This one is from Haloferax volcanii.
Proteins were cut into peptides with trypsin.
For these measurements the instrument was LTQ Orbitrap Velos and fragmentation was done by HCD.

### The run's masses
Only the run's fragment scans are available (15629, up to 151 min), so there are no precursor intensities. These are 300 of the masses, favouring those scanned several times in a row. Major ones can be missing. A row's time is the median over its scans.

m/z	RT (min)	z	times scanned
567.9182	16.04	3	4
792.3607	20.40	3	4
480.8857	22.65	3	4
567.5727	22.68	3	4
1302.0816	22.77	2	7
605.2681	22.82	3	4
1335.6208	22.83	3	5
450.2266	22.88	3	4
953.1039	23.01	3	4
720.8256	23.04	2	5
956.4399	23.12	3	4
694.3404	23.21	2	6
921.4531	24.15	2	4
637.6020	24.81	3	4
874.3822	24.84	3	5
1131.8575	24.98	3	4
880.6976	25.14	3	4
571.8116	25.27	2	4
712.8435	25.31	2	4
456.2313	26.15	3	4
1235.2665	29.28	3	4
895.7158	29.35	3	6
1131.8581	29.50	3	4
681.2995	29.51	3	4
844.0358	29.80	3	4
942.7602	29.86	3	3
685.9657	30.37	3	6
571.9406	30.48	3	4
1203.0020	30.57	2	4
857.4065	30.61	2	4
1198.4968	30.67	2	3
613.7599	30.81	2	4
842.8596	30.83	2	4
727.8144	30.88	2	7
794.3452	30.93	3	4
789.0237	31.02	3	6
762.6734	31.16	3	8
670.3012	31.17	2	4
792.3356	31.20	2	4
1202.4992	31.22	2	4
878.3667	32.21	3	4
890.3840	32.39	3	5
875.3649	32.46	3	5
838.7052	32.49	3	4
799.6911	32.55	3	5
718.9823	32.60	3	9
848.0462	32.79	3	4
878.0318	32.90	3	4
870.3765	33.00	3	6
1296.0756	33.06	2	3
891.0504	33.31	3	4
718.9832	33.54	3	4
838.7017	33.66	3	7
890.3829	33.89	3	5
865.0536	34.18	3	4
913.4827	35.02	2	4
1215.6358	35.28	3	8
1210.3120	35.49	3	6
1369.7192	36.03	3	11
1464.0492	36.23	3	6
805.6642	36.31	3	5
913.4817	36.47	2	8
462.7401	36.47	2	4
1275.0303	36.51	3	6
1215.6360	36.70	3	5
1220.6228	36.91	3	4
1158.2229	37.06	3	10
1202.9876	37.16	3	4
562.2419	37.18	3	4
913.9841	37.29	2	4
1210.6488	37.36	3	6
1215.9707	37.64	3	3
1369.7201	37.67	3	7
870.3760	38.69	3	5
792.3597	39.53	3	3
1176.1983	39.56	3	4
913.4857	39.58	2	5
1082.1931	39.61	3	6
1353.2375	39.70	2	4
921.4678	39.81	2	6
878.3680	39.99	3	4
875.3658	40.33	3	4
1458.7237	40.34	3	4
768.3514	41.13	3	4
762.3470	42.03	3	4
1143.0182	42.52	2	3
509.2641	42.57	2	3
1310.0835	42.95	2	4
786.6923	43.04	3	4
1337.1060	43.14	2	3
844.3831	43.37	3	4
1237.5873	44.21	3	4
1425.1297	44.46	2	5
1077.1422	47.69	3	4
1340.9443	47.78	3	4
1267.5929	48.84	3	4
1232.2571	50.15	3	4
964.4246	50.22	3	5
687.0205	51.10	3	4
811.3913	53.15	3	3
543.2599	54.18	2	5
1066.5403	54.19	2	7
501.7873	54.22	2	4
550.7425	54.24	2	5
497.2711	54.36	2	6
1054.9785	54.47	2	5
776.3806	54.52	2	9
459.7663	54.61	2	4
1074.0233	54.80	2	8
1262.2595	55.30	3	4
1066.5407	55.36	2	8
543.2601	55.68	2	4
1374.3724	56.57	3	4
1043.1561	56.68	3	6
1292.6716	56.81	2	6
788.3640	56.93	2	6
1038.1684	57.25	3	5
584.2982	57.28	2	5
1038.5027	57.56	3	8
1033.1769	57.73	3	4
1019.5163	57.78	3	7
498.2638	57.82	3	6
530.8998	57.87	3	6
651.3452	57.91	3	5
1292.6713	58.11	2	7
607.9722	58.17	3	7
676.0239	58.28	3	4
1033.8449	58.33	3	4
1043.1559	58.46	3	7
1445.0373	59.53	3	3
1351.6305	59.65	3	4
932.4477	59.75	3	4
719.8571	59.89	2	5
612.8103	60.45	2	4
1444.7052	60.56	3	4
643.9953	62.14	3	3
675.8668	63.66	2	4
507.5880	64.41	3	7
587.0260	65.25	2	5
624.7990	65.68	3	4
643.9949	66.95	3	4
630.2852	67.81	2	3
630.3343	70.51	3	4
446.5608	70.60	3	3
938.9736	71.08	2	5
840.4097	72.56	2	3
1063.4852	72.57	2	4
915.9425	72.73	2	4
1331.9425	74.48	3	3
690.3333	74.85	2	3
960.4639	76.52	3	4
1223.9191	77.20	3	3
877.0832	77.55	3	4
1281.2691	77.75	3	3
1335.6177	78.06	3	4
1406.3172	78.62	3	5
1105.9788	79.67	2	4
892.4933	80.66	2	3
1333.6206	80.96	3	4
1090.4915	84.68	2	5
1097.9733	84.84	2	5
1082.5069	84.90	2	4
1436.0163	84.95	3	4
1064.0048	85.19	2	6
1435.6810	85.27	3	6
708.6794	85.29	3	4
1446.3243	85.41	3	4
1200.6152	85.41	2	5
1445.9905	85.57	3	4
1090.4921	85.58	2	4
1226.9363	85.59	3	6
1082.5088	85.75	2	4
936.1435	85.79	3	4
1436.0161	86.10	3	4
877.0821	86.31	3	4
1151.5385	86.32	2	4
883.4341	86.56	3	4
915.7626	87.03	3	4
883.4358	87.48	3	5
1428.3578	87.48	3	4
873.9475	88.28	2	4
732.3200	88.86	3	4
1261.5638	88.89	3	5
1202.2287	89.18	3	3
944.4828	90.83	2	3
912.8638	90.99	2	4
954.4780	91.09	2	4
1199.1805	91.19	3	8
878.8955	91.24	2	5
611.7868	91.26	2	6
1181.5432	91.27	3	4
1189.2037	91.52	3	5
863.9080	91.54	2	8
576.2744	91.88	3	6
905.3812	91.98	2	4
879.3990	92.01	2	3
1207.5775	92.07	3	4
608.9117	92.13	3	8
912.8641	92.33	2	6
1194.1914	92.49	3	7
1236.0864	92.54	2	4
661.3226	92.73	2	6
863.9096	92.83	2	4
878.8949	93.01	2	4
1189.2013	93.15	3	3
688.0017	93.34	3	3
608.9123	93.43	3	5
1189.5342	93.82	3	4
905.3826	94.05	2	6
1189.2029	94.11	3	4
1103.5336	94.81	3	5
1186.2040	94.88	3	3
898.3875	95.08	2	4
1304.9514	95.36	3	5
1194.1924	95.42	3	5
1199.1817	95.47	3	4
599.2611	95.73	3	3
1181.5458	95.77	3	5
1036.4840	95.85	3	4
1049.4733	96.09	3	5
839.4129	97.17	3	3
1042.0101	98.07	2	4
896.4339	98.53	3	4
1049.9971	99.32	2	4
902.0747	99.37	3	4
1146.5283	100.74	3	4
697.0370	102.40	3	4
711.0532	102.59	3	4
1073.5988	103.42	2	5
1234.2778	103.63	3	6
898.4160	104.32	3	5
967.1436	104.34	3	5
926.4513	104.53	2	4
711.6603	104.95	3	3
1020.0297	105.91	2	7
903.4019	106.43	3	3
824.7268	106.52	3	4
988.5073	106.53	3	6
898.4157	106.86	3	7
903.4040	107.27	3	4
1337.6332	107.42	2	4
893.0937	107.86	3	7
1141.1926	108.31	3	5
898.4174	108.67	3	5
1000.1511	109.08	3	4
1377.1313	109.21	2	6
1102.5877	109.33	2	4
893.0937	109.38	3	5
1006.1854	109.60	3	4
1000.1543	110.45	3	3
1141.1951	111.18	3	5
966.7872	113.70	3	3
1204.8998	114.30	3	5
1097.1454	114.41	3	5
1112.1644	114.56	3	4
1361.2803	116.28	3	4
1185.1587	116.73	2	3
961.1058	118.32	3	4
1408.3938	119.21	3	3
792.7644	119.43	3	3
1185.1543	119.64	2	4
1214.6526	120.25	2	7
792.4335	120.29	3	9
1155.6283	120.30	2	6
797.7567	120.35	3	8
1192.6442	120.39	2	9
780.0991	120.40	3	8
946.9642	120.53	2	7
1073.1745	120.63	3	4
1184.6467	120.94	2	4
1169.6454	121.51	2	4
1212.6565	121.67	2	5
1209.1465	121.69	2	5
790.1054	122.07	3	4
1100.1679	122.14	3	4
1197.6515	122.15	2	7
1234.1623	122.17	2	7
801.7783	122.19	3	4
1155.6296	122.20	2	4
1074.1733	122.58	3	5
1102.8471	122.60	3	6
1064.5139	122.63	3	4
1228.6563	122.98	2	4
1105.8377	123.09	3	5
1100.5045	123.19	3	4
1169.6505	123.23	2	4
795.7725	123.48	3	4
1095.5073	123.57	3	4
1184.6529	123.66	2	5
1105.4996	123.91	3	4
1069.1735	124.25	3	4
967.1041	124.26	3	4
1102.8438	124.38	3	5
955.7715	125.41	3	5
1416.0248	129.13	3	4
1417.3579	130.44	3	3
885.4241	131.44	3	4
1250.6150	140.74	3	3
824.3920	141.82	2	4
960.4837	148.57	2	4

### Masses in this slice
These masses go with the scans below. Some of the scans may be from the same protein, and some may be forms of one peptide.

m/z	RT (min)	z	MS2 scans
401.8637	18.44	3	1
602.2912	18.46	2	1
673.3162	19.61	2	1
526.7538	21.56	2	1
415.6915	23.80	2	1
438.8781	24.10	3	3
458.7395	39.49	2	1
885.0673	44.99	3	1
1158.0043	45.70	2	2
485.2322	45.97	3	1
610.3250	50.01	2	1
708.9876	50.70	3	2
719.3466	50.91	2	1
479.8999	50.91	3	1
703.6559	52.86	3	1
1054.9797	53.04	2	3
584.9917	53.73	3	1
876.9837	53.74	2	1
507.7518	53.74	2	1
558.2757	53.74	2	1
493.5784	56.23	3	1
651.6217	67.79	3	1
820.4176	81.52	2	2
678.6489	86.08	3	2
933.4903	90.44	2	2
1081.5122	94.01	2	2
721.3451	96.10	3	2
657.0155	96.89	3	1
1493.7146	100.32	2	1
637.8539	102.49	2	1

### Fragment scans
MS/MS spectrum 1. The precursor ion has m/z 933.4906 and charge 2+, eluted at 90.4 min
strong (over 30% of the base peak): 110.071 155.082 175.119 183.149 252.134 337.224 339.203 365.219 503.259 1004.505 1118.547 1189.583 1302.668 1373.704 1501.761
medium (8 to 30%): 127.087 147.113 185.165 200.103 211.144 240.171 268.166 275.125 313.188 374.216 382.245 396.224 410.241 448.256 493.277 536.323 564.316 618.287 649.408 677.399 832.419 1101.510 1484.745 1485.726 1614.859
Peptide matches:
1. PGPIQALANATTLDEAQR	0.99
From: DUF3209 family protein (GOC85_11635, A0A8T5C829)
Fragment ions: 127.087 = a2 | 155.082 = b2 | 175.119 = y1 | 183.149 = int. PI-CO | 200.103 = int. QA | 211.144 = int. PI | 252.134 = b3 | 268.166 = int. GPI | 313.188 = int. IQA | 337.224 = a4 | 339.203 = int. PIQ | 365.219 = b4 | 374.216 = y3 | 396.224 = int. GPIQ | 410.241 = int. PIQA | 493.277 = b5 | 503.259 = y4 | 536.323 = a6 | 564.316 = b6 | 618.287 = y5 | 649.408 = a7 | 677.399 = b7 | 832.419 = y7 | 1004.505 = y9 | 1101.510 = y10-NH3 | 1118.547 = y10 | 1189.583 = y11 | 1302.668 = y12 | 1373.704 = y13 | 1484.745 = y14-NH3 | 1501.761 = y14 | 1614.859 = y15

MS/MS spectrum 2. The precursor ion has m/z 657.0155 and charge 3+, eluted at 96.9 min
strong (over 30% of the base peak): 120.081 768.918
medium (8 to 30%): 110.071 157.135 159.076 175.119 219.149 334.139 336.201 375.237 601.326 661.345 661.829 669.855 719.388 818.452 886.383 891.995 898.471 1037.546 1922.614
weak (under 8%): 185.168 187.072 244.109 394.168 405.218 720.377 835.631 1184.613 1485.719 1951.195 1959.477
Peptide matches:
1. ADFVVVHFRPTLD(-h2o)DISR	0.35
2. ADFVVVHFRPTLDD(-h2o)ISR	0.35
3. ADFVVVHFRPT(-h2o)LDDISR	0.15
Same sequence; the site is what is uncertain.
From: Heme-binding protein (JK351_12795, A0A8T5CGM3)
Fragment ions (best match): 110.071 = immonium H | 120.081 = immonium F | 159.076 = a2 | 175.119 = y1 | 187.072 = b2 | 334.139 = b3 | 375.237 = y3 | 601.326 = y10²⁺ | 661.345 = y11-NH3²⁺ | 669.855 = y11²⁺ | 719.388 = y12²⁺ | 768.918 = y13²⁺ | 818.452 = y14²⁺ | 891.995 = y15²⁺ | 898.471 = y8 | 1037.546 = y9-NH3 | 1184.613 = y10-NH3

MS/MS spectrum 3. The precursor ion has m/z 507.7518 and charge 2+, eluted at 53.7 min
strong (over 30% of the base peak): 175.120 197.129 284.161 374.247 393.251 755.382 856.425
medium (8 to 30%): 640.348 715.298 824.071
Peptide matches:
1. GTTDEHAKR	0.99
From: DUF3209 family protein (GOC85_11635, A0A8T5C829)
Fragment ions: 175.120 = y1 | 374.247 = y3 | 640.348 = y5 | 755.382 = y6 | 856.425 = y7

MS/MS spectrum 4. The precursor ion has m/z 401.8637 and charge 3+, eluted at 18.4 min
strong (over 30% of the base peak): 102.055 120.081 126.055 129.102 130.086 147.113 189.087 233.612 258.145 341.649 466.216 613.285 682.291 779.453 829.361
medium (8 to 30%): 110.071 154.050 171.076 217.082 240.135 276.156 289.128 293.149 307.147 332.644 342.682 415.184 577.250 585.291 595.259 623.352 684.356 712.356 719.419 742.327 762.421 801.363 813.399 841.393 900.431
Peptide matches:
1. SEHRGDFVEK	0.99
From: Heme-binding protein (JK351_12795, A0A8T5CGM3)
Fragment ions: 102.055 = immonium E | 110.071 = immonium H | 120.081 = immonium F | 129.102 = y1-H2O | 130.086 = y1-NH3 | 147.113 = y1 | 189.087 = a2 | 217.082 = b2 | 258.145 = y2-H2O | 276.156 = y2 | 332.644 = b6-H2O²⁺ | 341.649 = b6²⁺ | 415.184 = b7²⁺ | 466.216 = int. HRGD | 682.291 = b6 | 801.363 = a7 | 829.361 = b7

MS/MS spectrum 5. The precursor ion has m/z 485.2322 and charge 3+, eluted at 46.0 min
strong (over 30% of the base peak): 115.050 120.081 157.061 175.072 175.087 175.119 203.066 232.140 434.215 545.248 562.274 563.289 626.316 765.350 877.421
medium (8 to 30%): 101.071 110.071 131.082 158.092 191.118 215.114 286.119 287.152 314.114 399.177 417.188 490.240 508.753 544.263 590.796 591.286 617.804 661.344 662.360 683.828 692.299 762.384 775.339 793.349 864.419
Peptide matches:
1. SDAFRDTVQW(ox)GR	0.90
From: Heme-binding protein (JK351_12795, A0A8T5CGM3)
Fragment ions: 101.071 = immonium Q | 120.081 = immonium F | 158.092 = y1-NH3 | 175.072 = a2 | 175.119 = y1 | 203.066 = b2 | 215.114 = y2-NH3 | 232.140 = y2 | 417.188 = y3-NH3 | 434.215 = y3 | 490.240 = int. DAFR | 508.753 = y8-NH3²⁺ | 544.263 = y4-H2O | 545.248 = y4-NH3 | 562.274 = y4 | 590.796 = y9²⁺ | 617.804 = y10-NH3²⁺ | 626.316 = y10²⁺ | 661.344 = y5 | 683.828 = y11²⁺ | 692.299 = b6 | 762.384 = y6 | 765.350 = a7 | 775.339 = b7-H2O | 793.349 = b7 | 877.421 = y7

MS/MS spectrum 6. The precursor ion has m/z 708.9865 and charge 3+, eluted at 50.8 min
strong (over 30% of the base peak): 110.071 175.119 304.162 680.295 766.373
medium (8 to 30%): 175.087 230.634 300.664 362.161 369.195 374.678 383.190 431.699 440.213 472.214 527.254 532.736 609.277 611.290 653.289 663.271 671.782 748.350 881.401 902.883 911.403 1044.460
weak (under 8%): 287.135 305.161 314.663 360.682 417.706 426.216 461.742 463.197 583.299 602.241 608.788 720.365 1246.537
Peptide matches:
1. RRGEEHNW(ox)YDLSFDER	0.90
From: Heme-binding protein (JK351_12795, A0A8T5CGM3)
Fragment ions: 110.071 = immonium H | 175.119 = y1 | 287.135 = y2-NH3 | 304.162 = y2 | 314.663 = b5²⁺ | 374.678 = b6-NH3²⁺ | 383.190 = b6²⁺ | 431.699 = b7-NH3²⁺ | 440.213 = b7²⁺ | 472.214 = int. RGEE | 532.736 = b8-NH3²⁺ | 611.290 = b5-NH3 | 653.289 = y5 | 671.782 = b10-NH3²⁺ | 680.295 = b10²⁺ | 748.350 = b6-NH3 | 766.373 = y6 | 881.401 = y7 | 902.883 = b14-NH3²⁺ | 911.403 = b14²⁺ | 1044.460 = y8 | 1246.537 = y9

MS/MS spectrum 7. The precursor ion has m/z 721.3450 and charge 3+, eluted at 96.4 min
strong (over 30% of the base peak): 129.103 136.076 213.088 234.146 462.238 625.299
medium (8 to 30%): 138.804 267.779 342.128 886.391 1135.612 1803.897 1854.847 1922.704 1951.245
Peptide matches:
1. LKPDIPEDTYMSFYPMSK	0.60
2. something else	0.40
From: Heme-binding protein (JK351_12795, A0A8T5CGM3), if the peptide is right
Fragment ions: 129.103 = y1-H2O | 136.076 = immonium Y | 213.088 = int. PD | 234.146 = y2 | 342.128 = int. PED | 462.238 = y4 | 625.299 = y5

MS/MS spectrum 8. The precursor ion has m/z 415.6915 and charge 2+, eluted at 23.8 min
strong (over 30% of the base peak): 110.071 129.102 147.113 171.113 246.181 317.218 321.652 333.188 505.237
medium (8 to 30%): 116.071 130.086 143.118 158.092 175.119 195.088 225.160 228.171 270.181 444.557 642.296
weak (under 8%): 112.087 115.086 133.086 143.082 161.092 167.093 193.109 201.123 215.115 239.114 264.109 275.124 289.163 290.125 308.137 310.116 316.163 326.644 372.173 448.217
Peptide matches:
1. STHGDTGR	0.99
From: Heme-binding protein (JK351_12795, A0A8T5CGM3)
Fragment ions: 110.071 = immonium H | 112.087 = immonium R-NH3 | 158.092 = y1-NH3 | 161.092 = a2 | 175.119 = y1 | 215.115 = y2-NH3 | 308.137 = b3-H2O | 310.116 = int. HGD | 316.163 = y3-NH3 | 321.652 = y6²⁺ | 333.188 = y3 | 372.173 = y7²⁺ | 448.217 = y4 | 505.237 = y5 | 642.296 = y6

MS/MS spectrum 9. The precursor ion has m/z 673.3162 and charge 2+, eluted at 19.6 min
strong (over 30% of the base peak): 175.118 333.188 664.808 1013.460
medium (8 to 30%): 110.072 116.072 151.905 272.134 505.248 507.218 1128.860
Peptide matches:
1. RDLMSTHGDTGR	0.90
From: Heme-binding protein (JK351_12795, A0A8T5CGM3)
Fragment ions: 110.072 = immonium H | 175.118 = y1 | 272.134 = b2 | 333.188 = y3 | 664.808 = p-NH3²⁺

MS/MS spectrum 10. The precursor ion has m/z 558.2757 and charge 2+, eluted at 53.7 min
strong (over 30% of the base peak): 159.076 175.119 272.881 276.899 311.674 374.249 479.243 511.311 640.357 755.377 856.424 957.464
Relative to scan 3, this peptide measures about 101.05 Da heavier. Shared peaks include that scan's y1, y3, y5, y6 and y7.
Peptide matches:
1. TGTTDEHAKR	0.99
From: DUF3209 family protein (GOC85_11635, A0A8T5C829)
Fragment ions: 159.076 = b2 | 175.119 = y1 | 311.674 = y5-H2O²⁺ | 374.249 = y3 | 479.243 = y8²⁺ | 511.311 = y4 | 640.357 = y5 | 755.377 = y6 | 856.424 = y7 | 957.464 = y8

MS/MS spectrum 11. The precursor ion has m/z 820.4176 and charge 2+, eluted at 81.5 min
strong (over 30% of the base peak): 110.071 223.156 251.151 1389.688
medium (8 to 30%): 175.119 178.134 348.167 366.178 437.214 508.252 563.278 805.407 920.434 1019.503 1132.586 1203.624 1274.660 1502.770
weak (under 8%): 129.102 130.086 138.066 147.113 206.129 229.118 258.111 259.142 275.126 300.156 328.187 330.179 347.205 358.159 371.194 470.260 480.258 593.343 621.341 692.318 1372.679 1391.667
Peptide matches:
1. HLDAALVDLESEATR	0.99
From: DUF3209 family protein (GOC85_11635, A0A8T5C829)
Fragment ions: 110.071 = immonium H | 175.119 = y1 | 223.156 = a2 | 229.118 = int. LD | 251.151 = b2 | 258.111 = int. DAA | 259.142 = y2-NH3 | 300.156 = int. LDA | 328.187 = int. LVD | 330.179 = y3-NH3 | 347.205 = y3 | 348.167 = b3-H2O | 358.159 = int. DLE | 366.178 = b3 | 371.194 = int. LDAA | 437.214 = b4 | 480.258 = a5 | 508.252 = b5 | 563.278 = y5 | 593.343 = a6 | 621.341 = b6 | 692.318 = y6 | 805.407 = y7 | 920.434 = y8 | 1019.503 = y9 | 1132.586 = y10 | 1203.624 = y11 | 1274.660 = y12 | 1389.688 = y13 | 1502.770 = y14

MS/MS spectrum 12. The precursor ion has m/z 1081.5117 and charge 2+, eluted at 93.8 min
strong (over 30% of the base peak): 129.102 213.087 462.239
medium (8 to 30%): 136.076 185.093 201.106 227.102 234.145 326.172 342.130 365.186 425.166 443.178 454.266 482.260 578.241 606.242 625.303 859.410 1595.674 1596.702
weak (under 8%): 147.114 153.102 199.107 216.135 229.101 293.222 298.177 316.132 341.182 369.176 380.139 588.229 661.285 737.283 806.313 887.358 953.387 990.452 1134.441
Peptide matches:
1. LKPDIPEDTYMSFYPMSK	0.99
From: Heme-binding protein (JK351_12795, A0A8T5CGM3)
Fragment ions: 129.102 = y1-H2O | 136.076 = immonium Y | 147.114 = y1 | 216.135 = y2-H2O | 234.145 = y2 | 316.132 = int. PMS | 326.172 = int. PDI | 341.182 = int. KPD | 342.130 = int. PED | 365.186 = y3 | 443.178 = int. PEDT | 454.266 = b4 | 462.239 = y4 | 606.242 = int. PEDTY | 625.303 = y5 | 737.283 = int. PEDTYM | 859.410 = y7 | 990.452 = y8 | 1595.674 = y13

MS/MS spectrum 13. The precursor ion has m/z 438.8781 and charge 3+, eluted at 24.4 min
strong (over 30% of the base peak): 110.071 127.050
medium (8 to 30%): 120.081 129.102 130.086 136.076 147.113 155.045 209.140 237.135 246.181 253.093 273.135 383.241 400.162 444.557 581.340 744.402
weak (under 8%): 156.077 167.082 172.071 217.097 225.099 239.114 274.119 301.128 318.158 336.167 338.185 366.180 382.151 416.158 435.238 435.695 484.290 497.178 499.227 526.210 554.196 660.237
Peptide matches:
1. GNFDHYPTHVK	0.99
From: Heme-binding protein (JK351_12795, A0A8T5CGM3)
Fragment ions: 110.071 = immonium H | 120.081 = immonium F | 129.102 = y1-H2O | 130.086 = y1-NH3 | 136.076 = immonium Y | 147.113 = y1 | 155.045 = b2-NH3 | 172.071 = b2 | 209.140 = int. HV-CO | 225.099 = int. DH-CO | 237.135 = int. HV | 239.114 = int. TH | 246.181 = y2 | 253.093 = int. DH | 301.128 = b3-H2O | 318.158 = int. PTH-H2O | 336.167 = int. PTH | 338.185 = int. THV | 383.241 = y3 | 400.162 = int. FDH | 416.158 = b4-H2O | 435.238 = int. PTHV | 484.290 = y4 | 499.227 = int. HYPT | 554.196 = b5-NH3 | 581.340 = y5 | 744.402 = y6

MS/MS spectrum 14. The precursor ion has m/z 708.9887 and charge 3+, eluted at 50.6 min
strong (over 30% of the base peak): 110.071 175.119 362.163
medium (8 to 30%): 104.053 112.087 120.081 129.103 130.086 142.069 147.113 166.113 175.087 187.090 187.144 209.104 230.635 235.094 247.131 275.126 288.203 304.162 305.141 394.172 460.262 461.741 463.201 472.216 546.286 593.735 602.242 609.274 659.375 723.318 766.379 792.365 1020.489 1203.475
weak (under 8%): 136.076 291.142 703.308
Peptide matches:
1. RGEEHNW(ox)YDLSFDERR	0.90
From: Heme-binding protein (JK351_12795, A0A8T5CGM3)
Fragment ions: 110.071 = immonium H | 112.087 = immonium R-NH3 | 120.081 = immonium F | 136.076 = immonium Y | 166.113 = y2²⁺ | 175.119 = y1 | 230.635 = y3²⁺ | 305.141 = b5²⁺ | 362.163 = b6²⁺ | 460.262 = y3 | 461.741 = y7²⁺ | 463.201 = b7²⁺ | 472.216 = b4 | 593.735 = b9-NH3²⁺ | 602.242 = b9²⁺ | 609.274 = b5 | 703.308 = p-NH3³⁺ | 723.318 = b6 | 792.365 = y6-NH3 | 1203.475 = b9

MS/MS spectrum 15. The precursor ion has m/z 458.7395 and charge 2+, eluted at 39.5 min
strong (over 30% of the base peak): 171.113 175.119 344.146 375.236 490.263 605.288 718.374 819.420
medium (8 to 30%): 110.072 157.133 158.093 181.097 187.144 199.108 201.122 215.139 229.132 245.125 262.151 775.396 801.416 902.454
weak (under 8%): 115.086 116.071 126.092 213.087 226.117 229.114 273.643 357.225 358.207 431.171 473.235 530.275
Peptide matches:
1. PTLDDISR	0.99
From: Heme-binding protein (JK351_12795, A0A8T5CGM3)
Fragment ions: 158.093 = y1-NH3 | 171.113 = a2 | 175.119 = y1 | 181.097 = b2-H2O | 187.144 = int. TL-CO | 199.108 = b2 | 201.122 = int. IS | 215.139 = int. TL | 245.125 = y2-NH3 | 262.151 = y2 | 344.146 = int. LDD | 357.225 = y3-H2O | 358.207 = y3-NH3 | 375.236 = y3 | 473.235 = y4-NH3 | 490.263 = y4 | 605.288 = y5 | 718.374 = y6 | 801.416 = y7-H2O | 819.420 = y7

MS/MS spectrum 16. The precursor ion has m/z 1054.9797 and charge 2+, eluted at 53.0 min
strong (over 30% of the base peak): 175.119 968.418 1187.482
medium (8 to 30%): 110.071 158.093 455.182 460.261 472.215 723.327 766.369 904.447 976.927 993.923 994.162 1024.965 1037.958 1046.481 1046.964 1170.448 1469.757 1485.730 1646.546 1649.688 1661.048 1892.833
Relative to scan 14, this peptide measures about 16.00 Da lighter. Shared peaks include that scan's b4, y1 and y3. Shifted by that mass: that scan's b9 to 1187.482.
Peptide matches:
1. RGEEHNWYDLSFDERR	0.90
From: Heme-binding protein (JK351_12795, A0A8T5CGM3)
Fragment ions: 110.071 = immonium H | 158.093 = y1-NH3 | 175.119 = y1 | 455.182 = b4-NH3 | 460.261 = y3 | 472.215 = b4 | 968.418 = y15-NH3²⁺ | 976.927 = y15²⁺ | 1170.448 = b9-NH3 | 1187.482 = b9 | 1649.688 = b13

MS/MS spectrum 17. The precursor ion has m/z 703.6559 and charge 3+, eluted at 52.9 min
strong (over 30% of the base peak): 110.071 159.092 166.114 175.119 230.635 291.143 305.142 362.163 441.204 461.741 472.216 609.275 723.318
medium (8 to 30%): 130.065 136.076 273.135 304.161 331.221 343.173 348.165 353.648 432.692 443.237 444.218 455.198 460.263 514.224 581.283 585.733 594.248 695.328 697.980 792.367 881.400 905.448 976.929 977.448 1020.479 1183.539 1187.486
Same neutral mass as scan 16, at another charge and at about the same time. Recurring here: that scan's b4, b9, y1, y3 and y15²⁺.
Peptide matches:
1. RGEEHNWYDLSFDERR	0.99
From: Heme-binding protein (JK351_12795, A0A8T5CGM3)
Fragment ions: 110.071 = immonium H | 136.076 = immonium Y | 159.092 = immonium W | 166.114 = y2²⁺ | 175.119 = y1 | 230.635 = y3²⁺ | 305.142 = b5²⁺ | 331.221 = y2 | 343.173 = b3 | 353.648 = b6-NH3²⁺ | 362.163 = b6²⁺ | 443.237 = y3-NH3 | 444.218 = a4 | 455.198 = b7²⁺ | 460.263 = y3 | 461.741 = y7²⁺ | 472.216 = b4 | 581.283 = a5 | 585.733 = b9-NH3²⁺ | 594.248 = b9²⁺ | 609.275 = b5 | 697.980 = p-NH3³⁺ | 723.318 = b6 | 792.367 = y6-NH3 | 905.448 = y7-NH3 | 976.929 = y15²⁺ | 1020.479 = y8-NH3 | 1183.539 = y9-NH3 | 1187.486 = b9

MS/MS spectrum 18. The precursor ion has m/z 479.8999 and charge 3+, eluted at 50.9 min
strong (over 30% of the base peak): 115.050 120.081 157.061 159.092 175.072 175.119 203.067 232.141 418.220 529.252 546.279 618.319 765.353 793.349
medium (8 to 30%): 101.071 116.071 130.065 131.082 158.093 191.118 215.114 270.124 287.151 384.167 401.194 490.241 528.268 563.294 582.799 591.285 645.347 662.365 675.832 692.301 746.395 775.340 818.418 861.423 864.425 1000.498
Compared with scan 5, the neutral mass is about 16.00 Da lighter. The peaks in common include that scan's b2, b6, b7, y1 and y2. Shifted by that mass: that scan's y3 to 418.220, y4 to 546.279, y5 to 645.347, y6 to 746.395, y7 to 861.423.
Peptide matches:
1. SDAFRDTVQWGR	0.99
From: Heme-binding protein (JK351_12795, A0A8T5CGM3)
Fragment ions: 101.071 = immonium Q | 120.081 = immonium F | 158.093 = y1-NH3 | 159.092 = immonium W | 175.072 = a2 | 175.119 = y1 | 203.067 = b2 | 215.114 = y2-NH3 | 232.141 = y2 | 401.194 = y3-NH3 | 418.220 = y3 | 490.241 = int. DAFR | 528.268 = y4-H2O | 529.252 = y4-NH3 | 546.279 = y4 | 582.799 = y9²⁺ | 618.319 = y10²⁺ | 645.347 = y5 | 675.832 = y11²⁺ | 692.301 = b6 | 746.395 = y6 | 765.353 = a7 | 775.340 = b7-H2O | 793.349 = b7 | 861.423 = y7 | 1000.498 = y8-NH3

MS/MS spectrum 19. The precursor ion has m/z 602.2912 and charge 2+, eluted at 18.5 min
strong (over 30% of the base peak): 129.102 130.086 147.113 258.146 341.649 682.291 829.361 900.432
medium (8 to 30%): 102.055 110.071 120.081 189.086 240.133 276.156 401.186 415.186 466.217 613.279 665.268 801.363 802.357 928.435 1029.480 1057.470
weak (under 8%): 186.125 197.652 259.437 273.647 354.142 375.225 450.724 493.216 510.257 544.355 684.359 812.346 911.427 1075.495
The same neutral mass as scan 4, in a different charge state and at about the same time. Shared peaks include scan 4's b6, b6²⁺, b7, b7²⁺, y1 and y2.
Peptide matches:
1. SEHRGDFVEK	0.99
From: Heme-binding protein (JK351_12795, A0A8T5CGM3)
Fragment ions: 102.055 = immonium E | 110.071 = immonium H | 120.081 = immonium F | 129.102 = y1-H2O | 130.086 = y1-NH3 | 147.113 = y1 | 189.086 = a2 | 258.146 = y2-H2O | 276.156 = y2 | 341.649 = b6²⁺ | 354.142 = b3 | 375.225 = y3 | 415.186 = b7²⁺ | 466.217 = int. HRGD | 493.216 = b4-NH3 | 665.268 = b6-NH3 | 682.291 = b6 | 801.363 = a7 | 829.361 = b7 | 900.432 = a8 | 928.435 = b8 | 1029.480 = a9 | 1057.470 = b9

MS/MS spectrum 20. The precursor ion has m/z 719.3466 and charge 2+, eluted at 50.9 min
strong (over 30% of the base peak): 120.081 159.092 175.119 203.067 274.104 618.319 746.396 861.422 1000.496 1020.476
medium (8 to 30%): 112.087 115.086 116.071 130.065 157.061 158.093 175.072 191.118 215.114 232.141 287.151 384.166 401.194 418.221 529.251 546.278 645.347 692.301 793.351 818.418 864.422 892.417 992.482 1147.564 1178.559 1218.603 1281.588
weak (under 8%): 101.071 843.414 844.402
The same neutral mass as scan 18, at another charge and at about the same time. The peaks in common include that scan's y1, y2, y3, y4, y5, y6, y7 and y10²⁺.
Peptide matches:
1. SDAFRDTVQWGR	0.99
From: Heme-binding protein (JK351_12795, A0A8T5CGM3)
Fragment ions: 101.071 = immonium Q | 112.087 = immonium R-NH3 | 120.081 = immonium F | 158.093 = y1-NH3 | 159.092 = immonium W | 175.072 = a2 | 175.119 = y1 | 203.067 = b2 | 215.114 = y2-NH3 | 232.141 = y2 | 274.104 = b3 | 401.194 = y3-NH3 | 418.221 = y3 | 529.251 = y4-NH3 | 546.278 = y4 | 618.319 = y10²⁺ | 645.347 = y5 | 692.301 = b6 | 746.396 = y6 | 793.351 = b7 | 843.414 = y7-H2O | 844.402 = y7-NH3 | 861.422 = y7 | 864.422 = a8 | 892.417 = b8 | 992.482 = a9 | 1000.496 = y8-NH3 | 1020.476 = b9 | 1147.564 = y9-NH3 | 1218.603 = y10-NH3

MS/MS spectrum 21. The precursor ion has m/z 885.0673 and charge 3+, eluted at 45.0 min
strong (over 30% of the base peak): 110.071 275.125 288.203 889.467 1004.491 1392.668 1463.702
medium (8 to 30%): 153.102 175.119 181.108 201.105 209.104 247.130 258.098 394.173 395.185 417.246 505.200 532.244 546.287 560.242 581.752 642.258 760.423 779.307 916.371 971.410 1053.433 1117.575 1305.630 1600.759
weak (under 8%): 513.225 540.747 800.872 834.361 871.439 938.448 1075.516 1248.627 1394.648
Peptide matches: unidentified

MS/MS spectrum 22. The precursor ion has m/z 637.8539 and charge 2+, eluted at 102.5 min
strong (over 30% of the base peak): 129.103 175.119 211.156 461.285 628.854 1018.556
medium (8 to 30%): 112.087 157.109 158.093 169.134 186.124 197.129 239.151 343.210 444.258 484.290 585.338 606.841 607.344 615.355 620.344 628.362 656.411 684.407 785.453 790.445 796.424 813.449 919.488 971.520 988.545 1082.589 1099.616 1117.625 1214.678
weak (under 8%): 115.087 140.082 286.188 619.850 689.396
Peptide matches: unknown

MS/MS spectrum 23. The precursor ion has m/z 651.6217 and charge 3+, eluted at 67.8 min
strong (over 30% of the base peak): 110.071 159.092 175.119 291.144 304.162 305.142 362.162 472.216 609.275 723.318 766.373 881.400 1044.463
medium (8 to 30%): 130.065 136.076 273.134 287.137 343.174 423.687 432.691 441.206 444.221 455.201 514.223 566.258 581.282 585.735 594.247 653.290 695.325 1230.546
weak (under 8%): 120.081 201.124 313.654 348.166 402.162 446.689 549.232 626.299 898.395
Compared with scan 16, the neutral mass is about 156.10 Da lighter. Recurring here: that scan's b4 and y1. Moved by the same mass: that scan's y3 to 304.162 (y2 here).
Peptide matches:
1. RGEEHNWYDLSFDER	0.99
From: Heme-binding protein (JK351_12795, A0A8T5CGM3)
Fragment ions: 110.071 = immonium H | 120.081 = immonium F | 136.076 = immonium Y | 159.092 = immonium W | 175.119 = y1 | 201.124 = int. LS | 287.137 = y2-NH3 | 304.162 = y2 | 305.142 = b5²⁺ | 343.174 = b3 | 362.162 = b6²⁺ | 402.162 = y3-NH3 | 432.691 = y7-NH3²⁺ | 441.206 = y7²⁺ | 444.221 = a4 | 446.689 = b7-NH3²⁺ | 455.201 = b7²⁺ | 472.216 = b4 | 514.223 = y8-NH3²⁺ | 549.232 = y4-NH3 | 566.258 = y4 | 581.282 = a5 | 585.735 = b9-NH3²⁺ | 594.247 = b9²⁺ | 609.275 = b5 | 653.290 = y5 | 695.325 = a6 | 723.318 = b6 | 766.373 = y6 | 881.400 = y7 | 1044.463 = y8 | 1230.546 = y9

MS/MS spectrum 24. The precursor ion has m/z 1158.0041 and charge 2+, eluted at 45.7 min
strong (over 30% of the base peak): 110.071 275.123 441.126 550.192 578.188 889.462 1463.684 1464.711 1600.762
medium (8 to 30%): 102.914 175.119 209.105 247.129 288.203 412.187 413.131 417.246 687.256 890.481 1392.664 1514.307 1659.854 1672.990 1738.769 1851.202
Peptide matches: unassigned

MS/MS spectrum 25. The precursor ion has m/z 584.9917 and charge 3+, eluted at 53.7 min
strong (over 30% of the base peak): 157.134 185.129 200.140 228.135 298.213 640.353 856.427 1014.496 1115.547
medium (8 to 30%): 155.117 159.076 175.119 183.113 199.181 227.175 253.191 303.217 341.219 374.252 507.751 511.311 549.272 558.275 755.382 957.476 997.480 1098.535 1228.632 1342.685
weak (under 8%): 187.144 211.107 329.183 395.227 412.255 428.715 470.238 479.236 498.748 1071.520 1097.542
Compared with scan 10, the neutral mass is about 637.42 Da heavier. Shared peaks include that scan's y1, y3, y4, y5, y6, y7, y8 and y8²⁺.
Peptide matches:
1. LALLNITGTTDEHAKR	0.99
From: DUF3209 family protein (GOC85_11635, A0A8T5C829)
Fragment ions: 157.134 = a2 | 159.076 = int. TG | 175.119 = y1 | 185.129 = b2 | 199.181 = int. LL-CO | 200.140 = int. AK | 227.175 = int. LL | 228.135 = int. LN | 298.213 = b3 | 303.217 = y2 | 329.183 = int. NIT | 341.219 = int. LLN | 374.252 = y3 | 412.255 = int. ALLN | 428.715 = y7²⁺ | 470.238 = y8-H2O²⁺ | 479.236 = y8²⁺ | 498.748 = y9-H2O²⁺ | 507.751 = y9²⁺ | 511.311 = y4 | 549.272 = y10-H2O²⁺ | 558.275 = y10²⁺ | 640.353 = y5 | 755.382 = y6 | 856.427 = y7 | 957.476 = y8 | 997.480 = y9-NH3 | 1014.496 = y9 | 1097.542 = y10-H2O | 1115.547 = y10 | 1228.632 = y11 | 1342.685 = y12

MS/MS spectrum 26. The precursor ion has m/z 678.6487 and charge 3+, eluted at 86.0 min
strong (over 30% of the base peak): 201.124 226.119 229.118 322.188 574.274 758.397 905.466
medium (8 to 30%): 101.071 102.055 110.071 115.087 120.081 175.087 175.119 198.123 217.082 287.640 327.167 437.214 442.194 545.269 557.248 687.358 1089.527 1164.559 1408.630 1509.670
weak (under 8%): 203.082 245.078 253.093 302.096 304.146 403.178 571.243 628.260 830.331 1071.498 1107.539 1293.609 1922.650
Peptide matches:
1. VEAPQTDEGW(ox)FALHDFR	0.90
From: Heme-binding protein (JK351_12795, A0A8T5CGM3)
Fragment ions: 101.071 = immonium Q | 102.055 = immonium E | 110.071 = immonium H | 120.081 = immonium F | 175.119 = y1 | 198.123 = int. PQ-CO | 201.124 = a2 | 217.082 = int. TD | 226.119 = int. PQ | 229.118 = b2 | 245.078 = int. DE | 253.093 = int. HD | 287.640 = y4²⁺ | 302.096 = int. DEG | 322.188 = y2 | 327.167 = int. PQT | 437.214 = y3 | 442.194 = int. PQTD | 545.269 = y8-H2O²⁺ | 557.248 = y4-NH3 | 574.274 = y4 | 628.260 = int. PQTDEG | 687.358 = y5 | 758.397 = y6 | 905.466 = y7 | 1089.527 = y8-H2O | 1107.539 = y8 | 1164.559 = y9 | 1293.609 = y10 | 1408.630 = y11 | 1509.670 = y12

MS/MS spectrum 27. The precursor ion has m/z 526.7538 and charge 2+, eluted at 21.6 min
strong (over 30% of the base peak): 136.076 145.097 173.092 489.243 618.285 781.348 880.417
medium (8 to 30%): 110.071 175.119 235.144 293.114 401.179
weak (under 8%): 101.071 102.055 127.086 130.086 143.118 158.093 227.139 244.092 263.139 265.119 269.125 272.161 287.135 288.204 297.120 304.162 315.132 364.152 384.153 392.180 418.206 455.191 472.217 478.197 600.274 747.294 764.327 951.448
Peptide matches:
1. TAVYEANER	0.99
From: Heme-binding protein (JK351_12795, A0A8T5CGM3)
Fragment ions: 102.055 = immonium E | 136.076 = immonium Y | 145.097 = a2 | 158.093 = y1-NH3 | 173.092 = b2 | 175.119 = y1 | 235.144 = int. VY-CO | 244.092 = int. NE | 263.139 = int. VY | 265.119 = int. YE-CO | 272.161 = b3 | 287.135 = y2-NH3 | 293.114 = int. YE | 297.120 = int. EAN-H2O | 304.162 = y2 | 315.132 = int. EAN | 364.152 = int. YEA | 392.180 = int. VYE | 401.179 = y3-NH3 | 418.206 = y3 | 472.217 = y4-NH3 | 478.197 = int. YEAN | 489.243 = y4 | 600.274 = y5-H2O | 618.285 = y5 | 764.327 = y6-NH3 | 781.348 = y6 | 880.417 = y7 | 951.448 = y8

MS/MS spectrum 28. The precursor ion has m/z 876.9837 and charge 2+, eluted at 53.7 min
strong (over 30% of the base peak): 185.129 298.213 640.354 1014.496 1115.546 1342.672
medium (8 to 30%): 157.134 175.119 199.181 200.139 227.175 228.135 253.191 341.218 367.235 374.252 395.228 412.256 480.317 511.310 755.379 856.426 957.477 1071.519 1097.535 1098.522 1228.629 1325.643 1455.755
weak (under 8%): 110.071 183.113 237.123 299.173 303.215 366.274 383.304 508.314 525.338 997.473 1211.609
Same neutral mass as scan 25, in a different charge state and at about the same time. Shared peaks include that scan's y5, y6, y7, y8, y9, y10, y11 and y12.
Peptide matches:
1. LALLNITGTTDEHAKR	0.99
From: DUF3209 family protein (GOC85_11635, A0A8T5C829)
Fragment ions: 110.071 = immonium H | 157.134 = a2 | 175.119 = y1 | 185.129 = b2 | 199.181 = int. LL-CO | 200.139 = int. AK | 227.175 = int. LL | 228.135 = int. LN | 298.213 = b3 | 303.215 = y2 | 341.218 = int. LLN | 374.252 = y3 | 412.256 = int. ALLN | 508.314 = b5-NH3 | 511.310 = y4 | 525.338 = b5 | 640.354 = y5 | 755.379 = y6 | 856.426 = y7 | 957.477 = y8 | 997.473 = y9-NH3 | 1014.496 = y9 | 1097.535 = y10-H2O | 1098.522 = y10-NH3 | 1115.546 = y10 | 1211.609 = y11-NH3 | 1228.629 = y11 | 1325.643 = y12-NH3 | 1342.672 = y12 | 1455.755 = y13

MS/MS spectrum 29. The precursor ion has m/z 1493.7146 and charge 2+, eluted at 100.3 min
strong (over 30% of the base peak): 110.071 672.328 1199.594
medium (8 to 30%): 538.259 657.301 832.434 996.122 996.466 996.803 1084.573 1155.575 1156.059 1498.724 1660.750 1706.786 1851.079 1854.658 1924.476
Peptide matches:
1. LREGTDALLDDLGEAHHTLHDAFPVED	0.60
2. something else	0.40
From: DUF3209 family protein (GOC85_11635, A0A8T5C829), if the peptide is right
Fragment ions: 110.071 = immonium H | 672.328 = b6 | 1084.573 = b10 | 1155.575 = b21²⁺ | 1199.594 = b11 | 1498.724 = b14

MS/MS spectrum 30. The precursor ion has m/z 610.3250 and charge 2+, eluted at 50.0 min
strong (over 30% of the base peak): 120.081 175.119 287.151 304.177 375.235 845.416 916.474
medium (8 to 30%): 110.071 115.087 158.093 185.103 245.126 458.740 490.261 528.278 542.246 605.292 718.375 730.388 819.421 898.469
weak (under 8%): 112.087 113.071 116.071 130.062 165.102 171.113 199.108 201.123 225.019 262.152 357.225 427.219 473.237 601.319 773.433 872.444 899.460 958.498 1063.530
Relative to scan 15, this peptide measures about 303.17 Da heavier. The peaks in common include that scan's y1, y2, y3, y4, y5, y6 and y7.
Peptide matches:
1. FRPTLDDISR	0.99
From: Heme-binding protein (JK351_12795, A0A8T5CGM3)
Fragment ions: 112.087 = immonium R-NH3 | 120.081 = immonium F | 158.093 = y1-NH3 | 171.113 = int. PT-CO | 175.119 = y1 | 199.108 = int. PT | 201.123 = int. IS | 245.126 = y2-NH3 | 262.152 = y2 | 287.151 = b2-NH3 | 304.177 = b2 | 357.225 = y3-H2O | 375.235 = y3 | 427.219 = int. PTLD | 458.740 = y8²⁺ | 473.237 = y4-NH3 | 490.261 = y4 | 528.278 = y9-NH3²⁺ | 542.246 = int. PTLDD | 601.319 = p-H2O²⁺ | 605.292 = y5 | 718.375 = y6 | 730.388 = b6 | 819.421 = y7 | 845.416 = b7 | 898.469 = y8-H2O | 916.474 = y8 | 958.498 = b8

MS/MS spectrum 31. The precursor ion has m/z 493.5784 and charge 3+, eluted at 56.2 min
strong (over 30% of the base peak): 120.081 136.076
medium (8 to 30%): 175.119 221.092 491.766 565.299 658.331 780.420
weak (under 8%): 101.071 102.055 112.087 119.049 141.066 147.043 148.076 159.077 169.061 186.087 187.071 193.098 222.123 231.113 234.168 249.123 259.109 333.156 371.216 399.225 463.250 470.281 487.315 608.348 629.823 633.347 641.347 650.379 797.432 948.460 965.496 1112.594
Peptide matches:
1. YGEFGQFYVGRR	0.99
From: Heme-binding protein (JK351_12795, A0A8T5CGM3)
Fragment ions: 101.071 = immonium Q | 102.055 = immonium E | 112.087 = immonium R-NH3 | 120.081 = immonium F | 136.076 = immonium Y | 159.077 = int. GE-CO | 169.061 = int. GE-H2O | 175.119 = y1 | 186.087 = int. GQ | 187.071 = int. GE | 193.098 = a2 | 221.092 = b2 | 333.156 = int. FGQ | 371.216 = y3-NH3 | 399.225 = y6²⁺ | 463.250 = y7²⁺ | 470.281 = y4-NH3 | 487.315 = y4 | 491.766 = y8²⁺ | 565.299 = y9²⁺ | 629.823 = y10²⁺ | 633.347 = y5-NH3 | 650.379 = y5 | 658.331 = y11²⁺ | 780.420 = y6-NH3 | 965.496 = y8-NH3

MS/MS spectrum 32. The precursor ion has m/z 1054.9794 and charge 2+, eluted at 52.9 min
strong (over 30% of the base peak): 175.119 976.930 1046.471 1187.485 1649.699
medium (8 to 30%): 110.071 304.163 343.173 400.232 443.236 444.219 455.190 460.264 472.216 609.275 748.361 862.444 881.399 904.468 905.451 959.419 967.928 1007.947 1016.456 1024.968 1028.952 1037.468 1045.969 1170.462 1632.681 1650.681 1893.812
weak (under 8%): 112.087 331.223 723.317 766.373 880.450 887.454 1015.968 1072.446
Same precursor as scan 16 and at about the same time. The peaks in common include that scan's b4, b9, b13, y1, y3 and y15²⁺.
Peptide matches:
1. RGEEHNWYDLSFDERR	0.99
From: Heme-binding protein (JK351_12795, A0A8T5CGM3)
Fragment ions: 110.071 = immonium H | 112.087 = immonium R-NH3 | 175.119 = y1 | 331.223 = y2 | 343.173 = b3 | 443.236 = y3-NH3 | 444.219 = a4 | 455.190 = b4-NH3 | 460.264 = y3 | 472.216 = b4 | 609.275 = b5 | 723.317 = b6 | 904.468 = y7-H2O | 905.451 = y7-NH3 | 959.419 = b15-NH3²⁺ | 967.928 = b15²⁺ | 976.930 = y15²⁺ | 1045.969 = p-H2O²⁺ | 1046.471 = p-NH3²⁺ | 1170.462 = b9-NH3 | 1187.485 = b9 | 1632.681 = b13-NH3 | 1649.699 = b13

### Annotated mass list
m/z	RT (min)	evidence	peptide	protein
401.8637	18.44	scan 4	SEHRGDFVEK	Heme-binding protein (A0A8T5CGM3)
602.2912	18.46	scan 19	SEHRGDFVEK	Heme-binding protein (A0A8T5CGM3)
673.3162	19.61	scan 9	RDLMSTHGDTGR	Heme-binding protein (A0A8T5CGM3)
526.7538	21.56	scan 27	TAVYEANER	Heme-binding protein (A0A8T5CGM3)
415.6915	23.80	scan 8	STHGDTGR	Heme-binding protein (A0A8T5CGM3)
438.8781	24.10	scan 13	GNFDHYPTHVK	Heme-binding protein (A0A8T5CGM3)
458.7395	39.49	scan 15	PTLDDISR	Heme-binding protein (A0A8T5CGM3)
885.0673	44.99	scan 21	unknown	-
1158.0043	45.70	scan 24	unknown	-
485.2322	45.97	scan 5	SDAFRDTVQW(ox)GR	Heme-binding protein (A0A8T5CGM3)
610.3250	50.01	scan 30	FRPTLDDISR	Heme-binding protein (A0A8T5CGM3)
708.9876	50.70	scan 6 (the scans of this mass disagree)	RRGEEHNW(ox)YDLSFDER	Heme-binding protein (A0A8T5CGM3)
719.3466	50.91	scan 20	SDAFRDTVQWGR	Heme-binding protein (A0A8T5CGM3)
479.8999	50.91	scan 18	SDAFRDTVQWGR	Heme-binding protein (A0A8T5CGM3)
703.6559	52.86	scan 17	RGEEHNWYDLSFDERR	Heme-binding protein (A0A8T5CGM3)
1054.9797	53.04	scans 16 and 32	RGEEHNWYDLSFDERR	Heme-binding protein (A0A8T5CGM3)
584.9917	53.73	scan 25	LALLNITGTTDEHAKR	DUF3209 family protein (A0A8T5C829)
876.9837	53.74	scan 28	LALLNITGTTDEHAKR	DUF3209 family protein (A0A8T5C829)
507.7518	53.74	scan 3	GTTDEHAKR	DUF3209 family protein (A0A8T5C829)
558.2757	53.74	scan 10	TGTTDEHAKR	DUF3209 family protein (A0A8T5C829)
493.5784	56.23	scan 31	YGEFGQFYVGRR	Heme-binding protein (A0A8T5CGM3)
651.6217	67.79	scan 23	RGEEHNWYDLSFDER	Heme-binding protein (A0A8T5CGM3)
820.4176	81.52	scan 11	HLDAALVDLESEATR	DUF3209 family protein (A0A8T5C829)
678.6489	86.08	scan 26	VEAPQTDEGW(ox)FALHDFR	Heme-binding protein (A0A8T5CGM3)
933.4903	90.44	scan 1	PGPIQALANATTLDEAQR	DUF3209 family protein (A0A8T5C829)
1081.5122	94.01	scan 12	LKPDIPEDTYMSFYPMSK	Heme-binding protein (A0A8T5CGM3)
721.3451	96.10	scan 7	LKPDIPEDTYMSFYPMSK (uncertain)	Heme-binding protein (A0A8T5CGM3), if the peptide is right
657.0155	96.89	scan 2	ADFVVVHFRPTLD(-h2o)DISR (site uncertain)	Heme-binding protein (A0A8T5CGM3)
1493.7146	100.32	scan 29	LREGTDALLDDLGEAHHTLHDAFPVED (uncertain)	DUF3209 family protein (A0A8T5C829), if the peptide is right
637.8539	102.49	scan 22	unknown	-

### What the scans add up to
- Scans 1, 3, 10, 11, 25 and 28: 5 peptides of DUF3209 family protein (GOC85_11635, A0A8T5C829). These scans cover residues 11-26 and 41-73 of its 127 residues. Scan 29 may belong here too.
- Scans 2, 4, 5, 6, 8, 9, 12, 13, 14, 15, 16, 17, 18, 19, 20, 23, 26, 27, 30, 31 and 32: 15 peptides of Heme-binding protein (JK351_12795, A0A8T5CGM3). These scans cover residues 2-18, 68-84, 138-183, 232-243, 353-372, 421-430 and 477-488 of its 501 residues. Scan 7 may belong here too.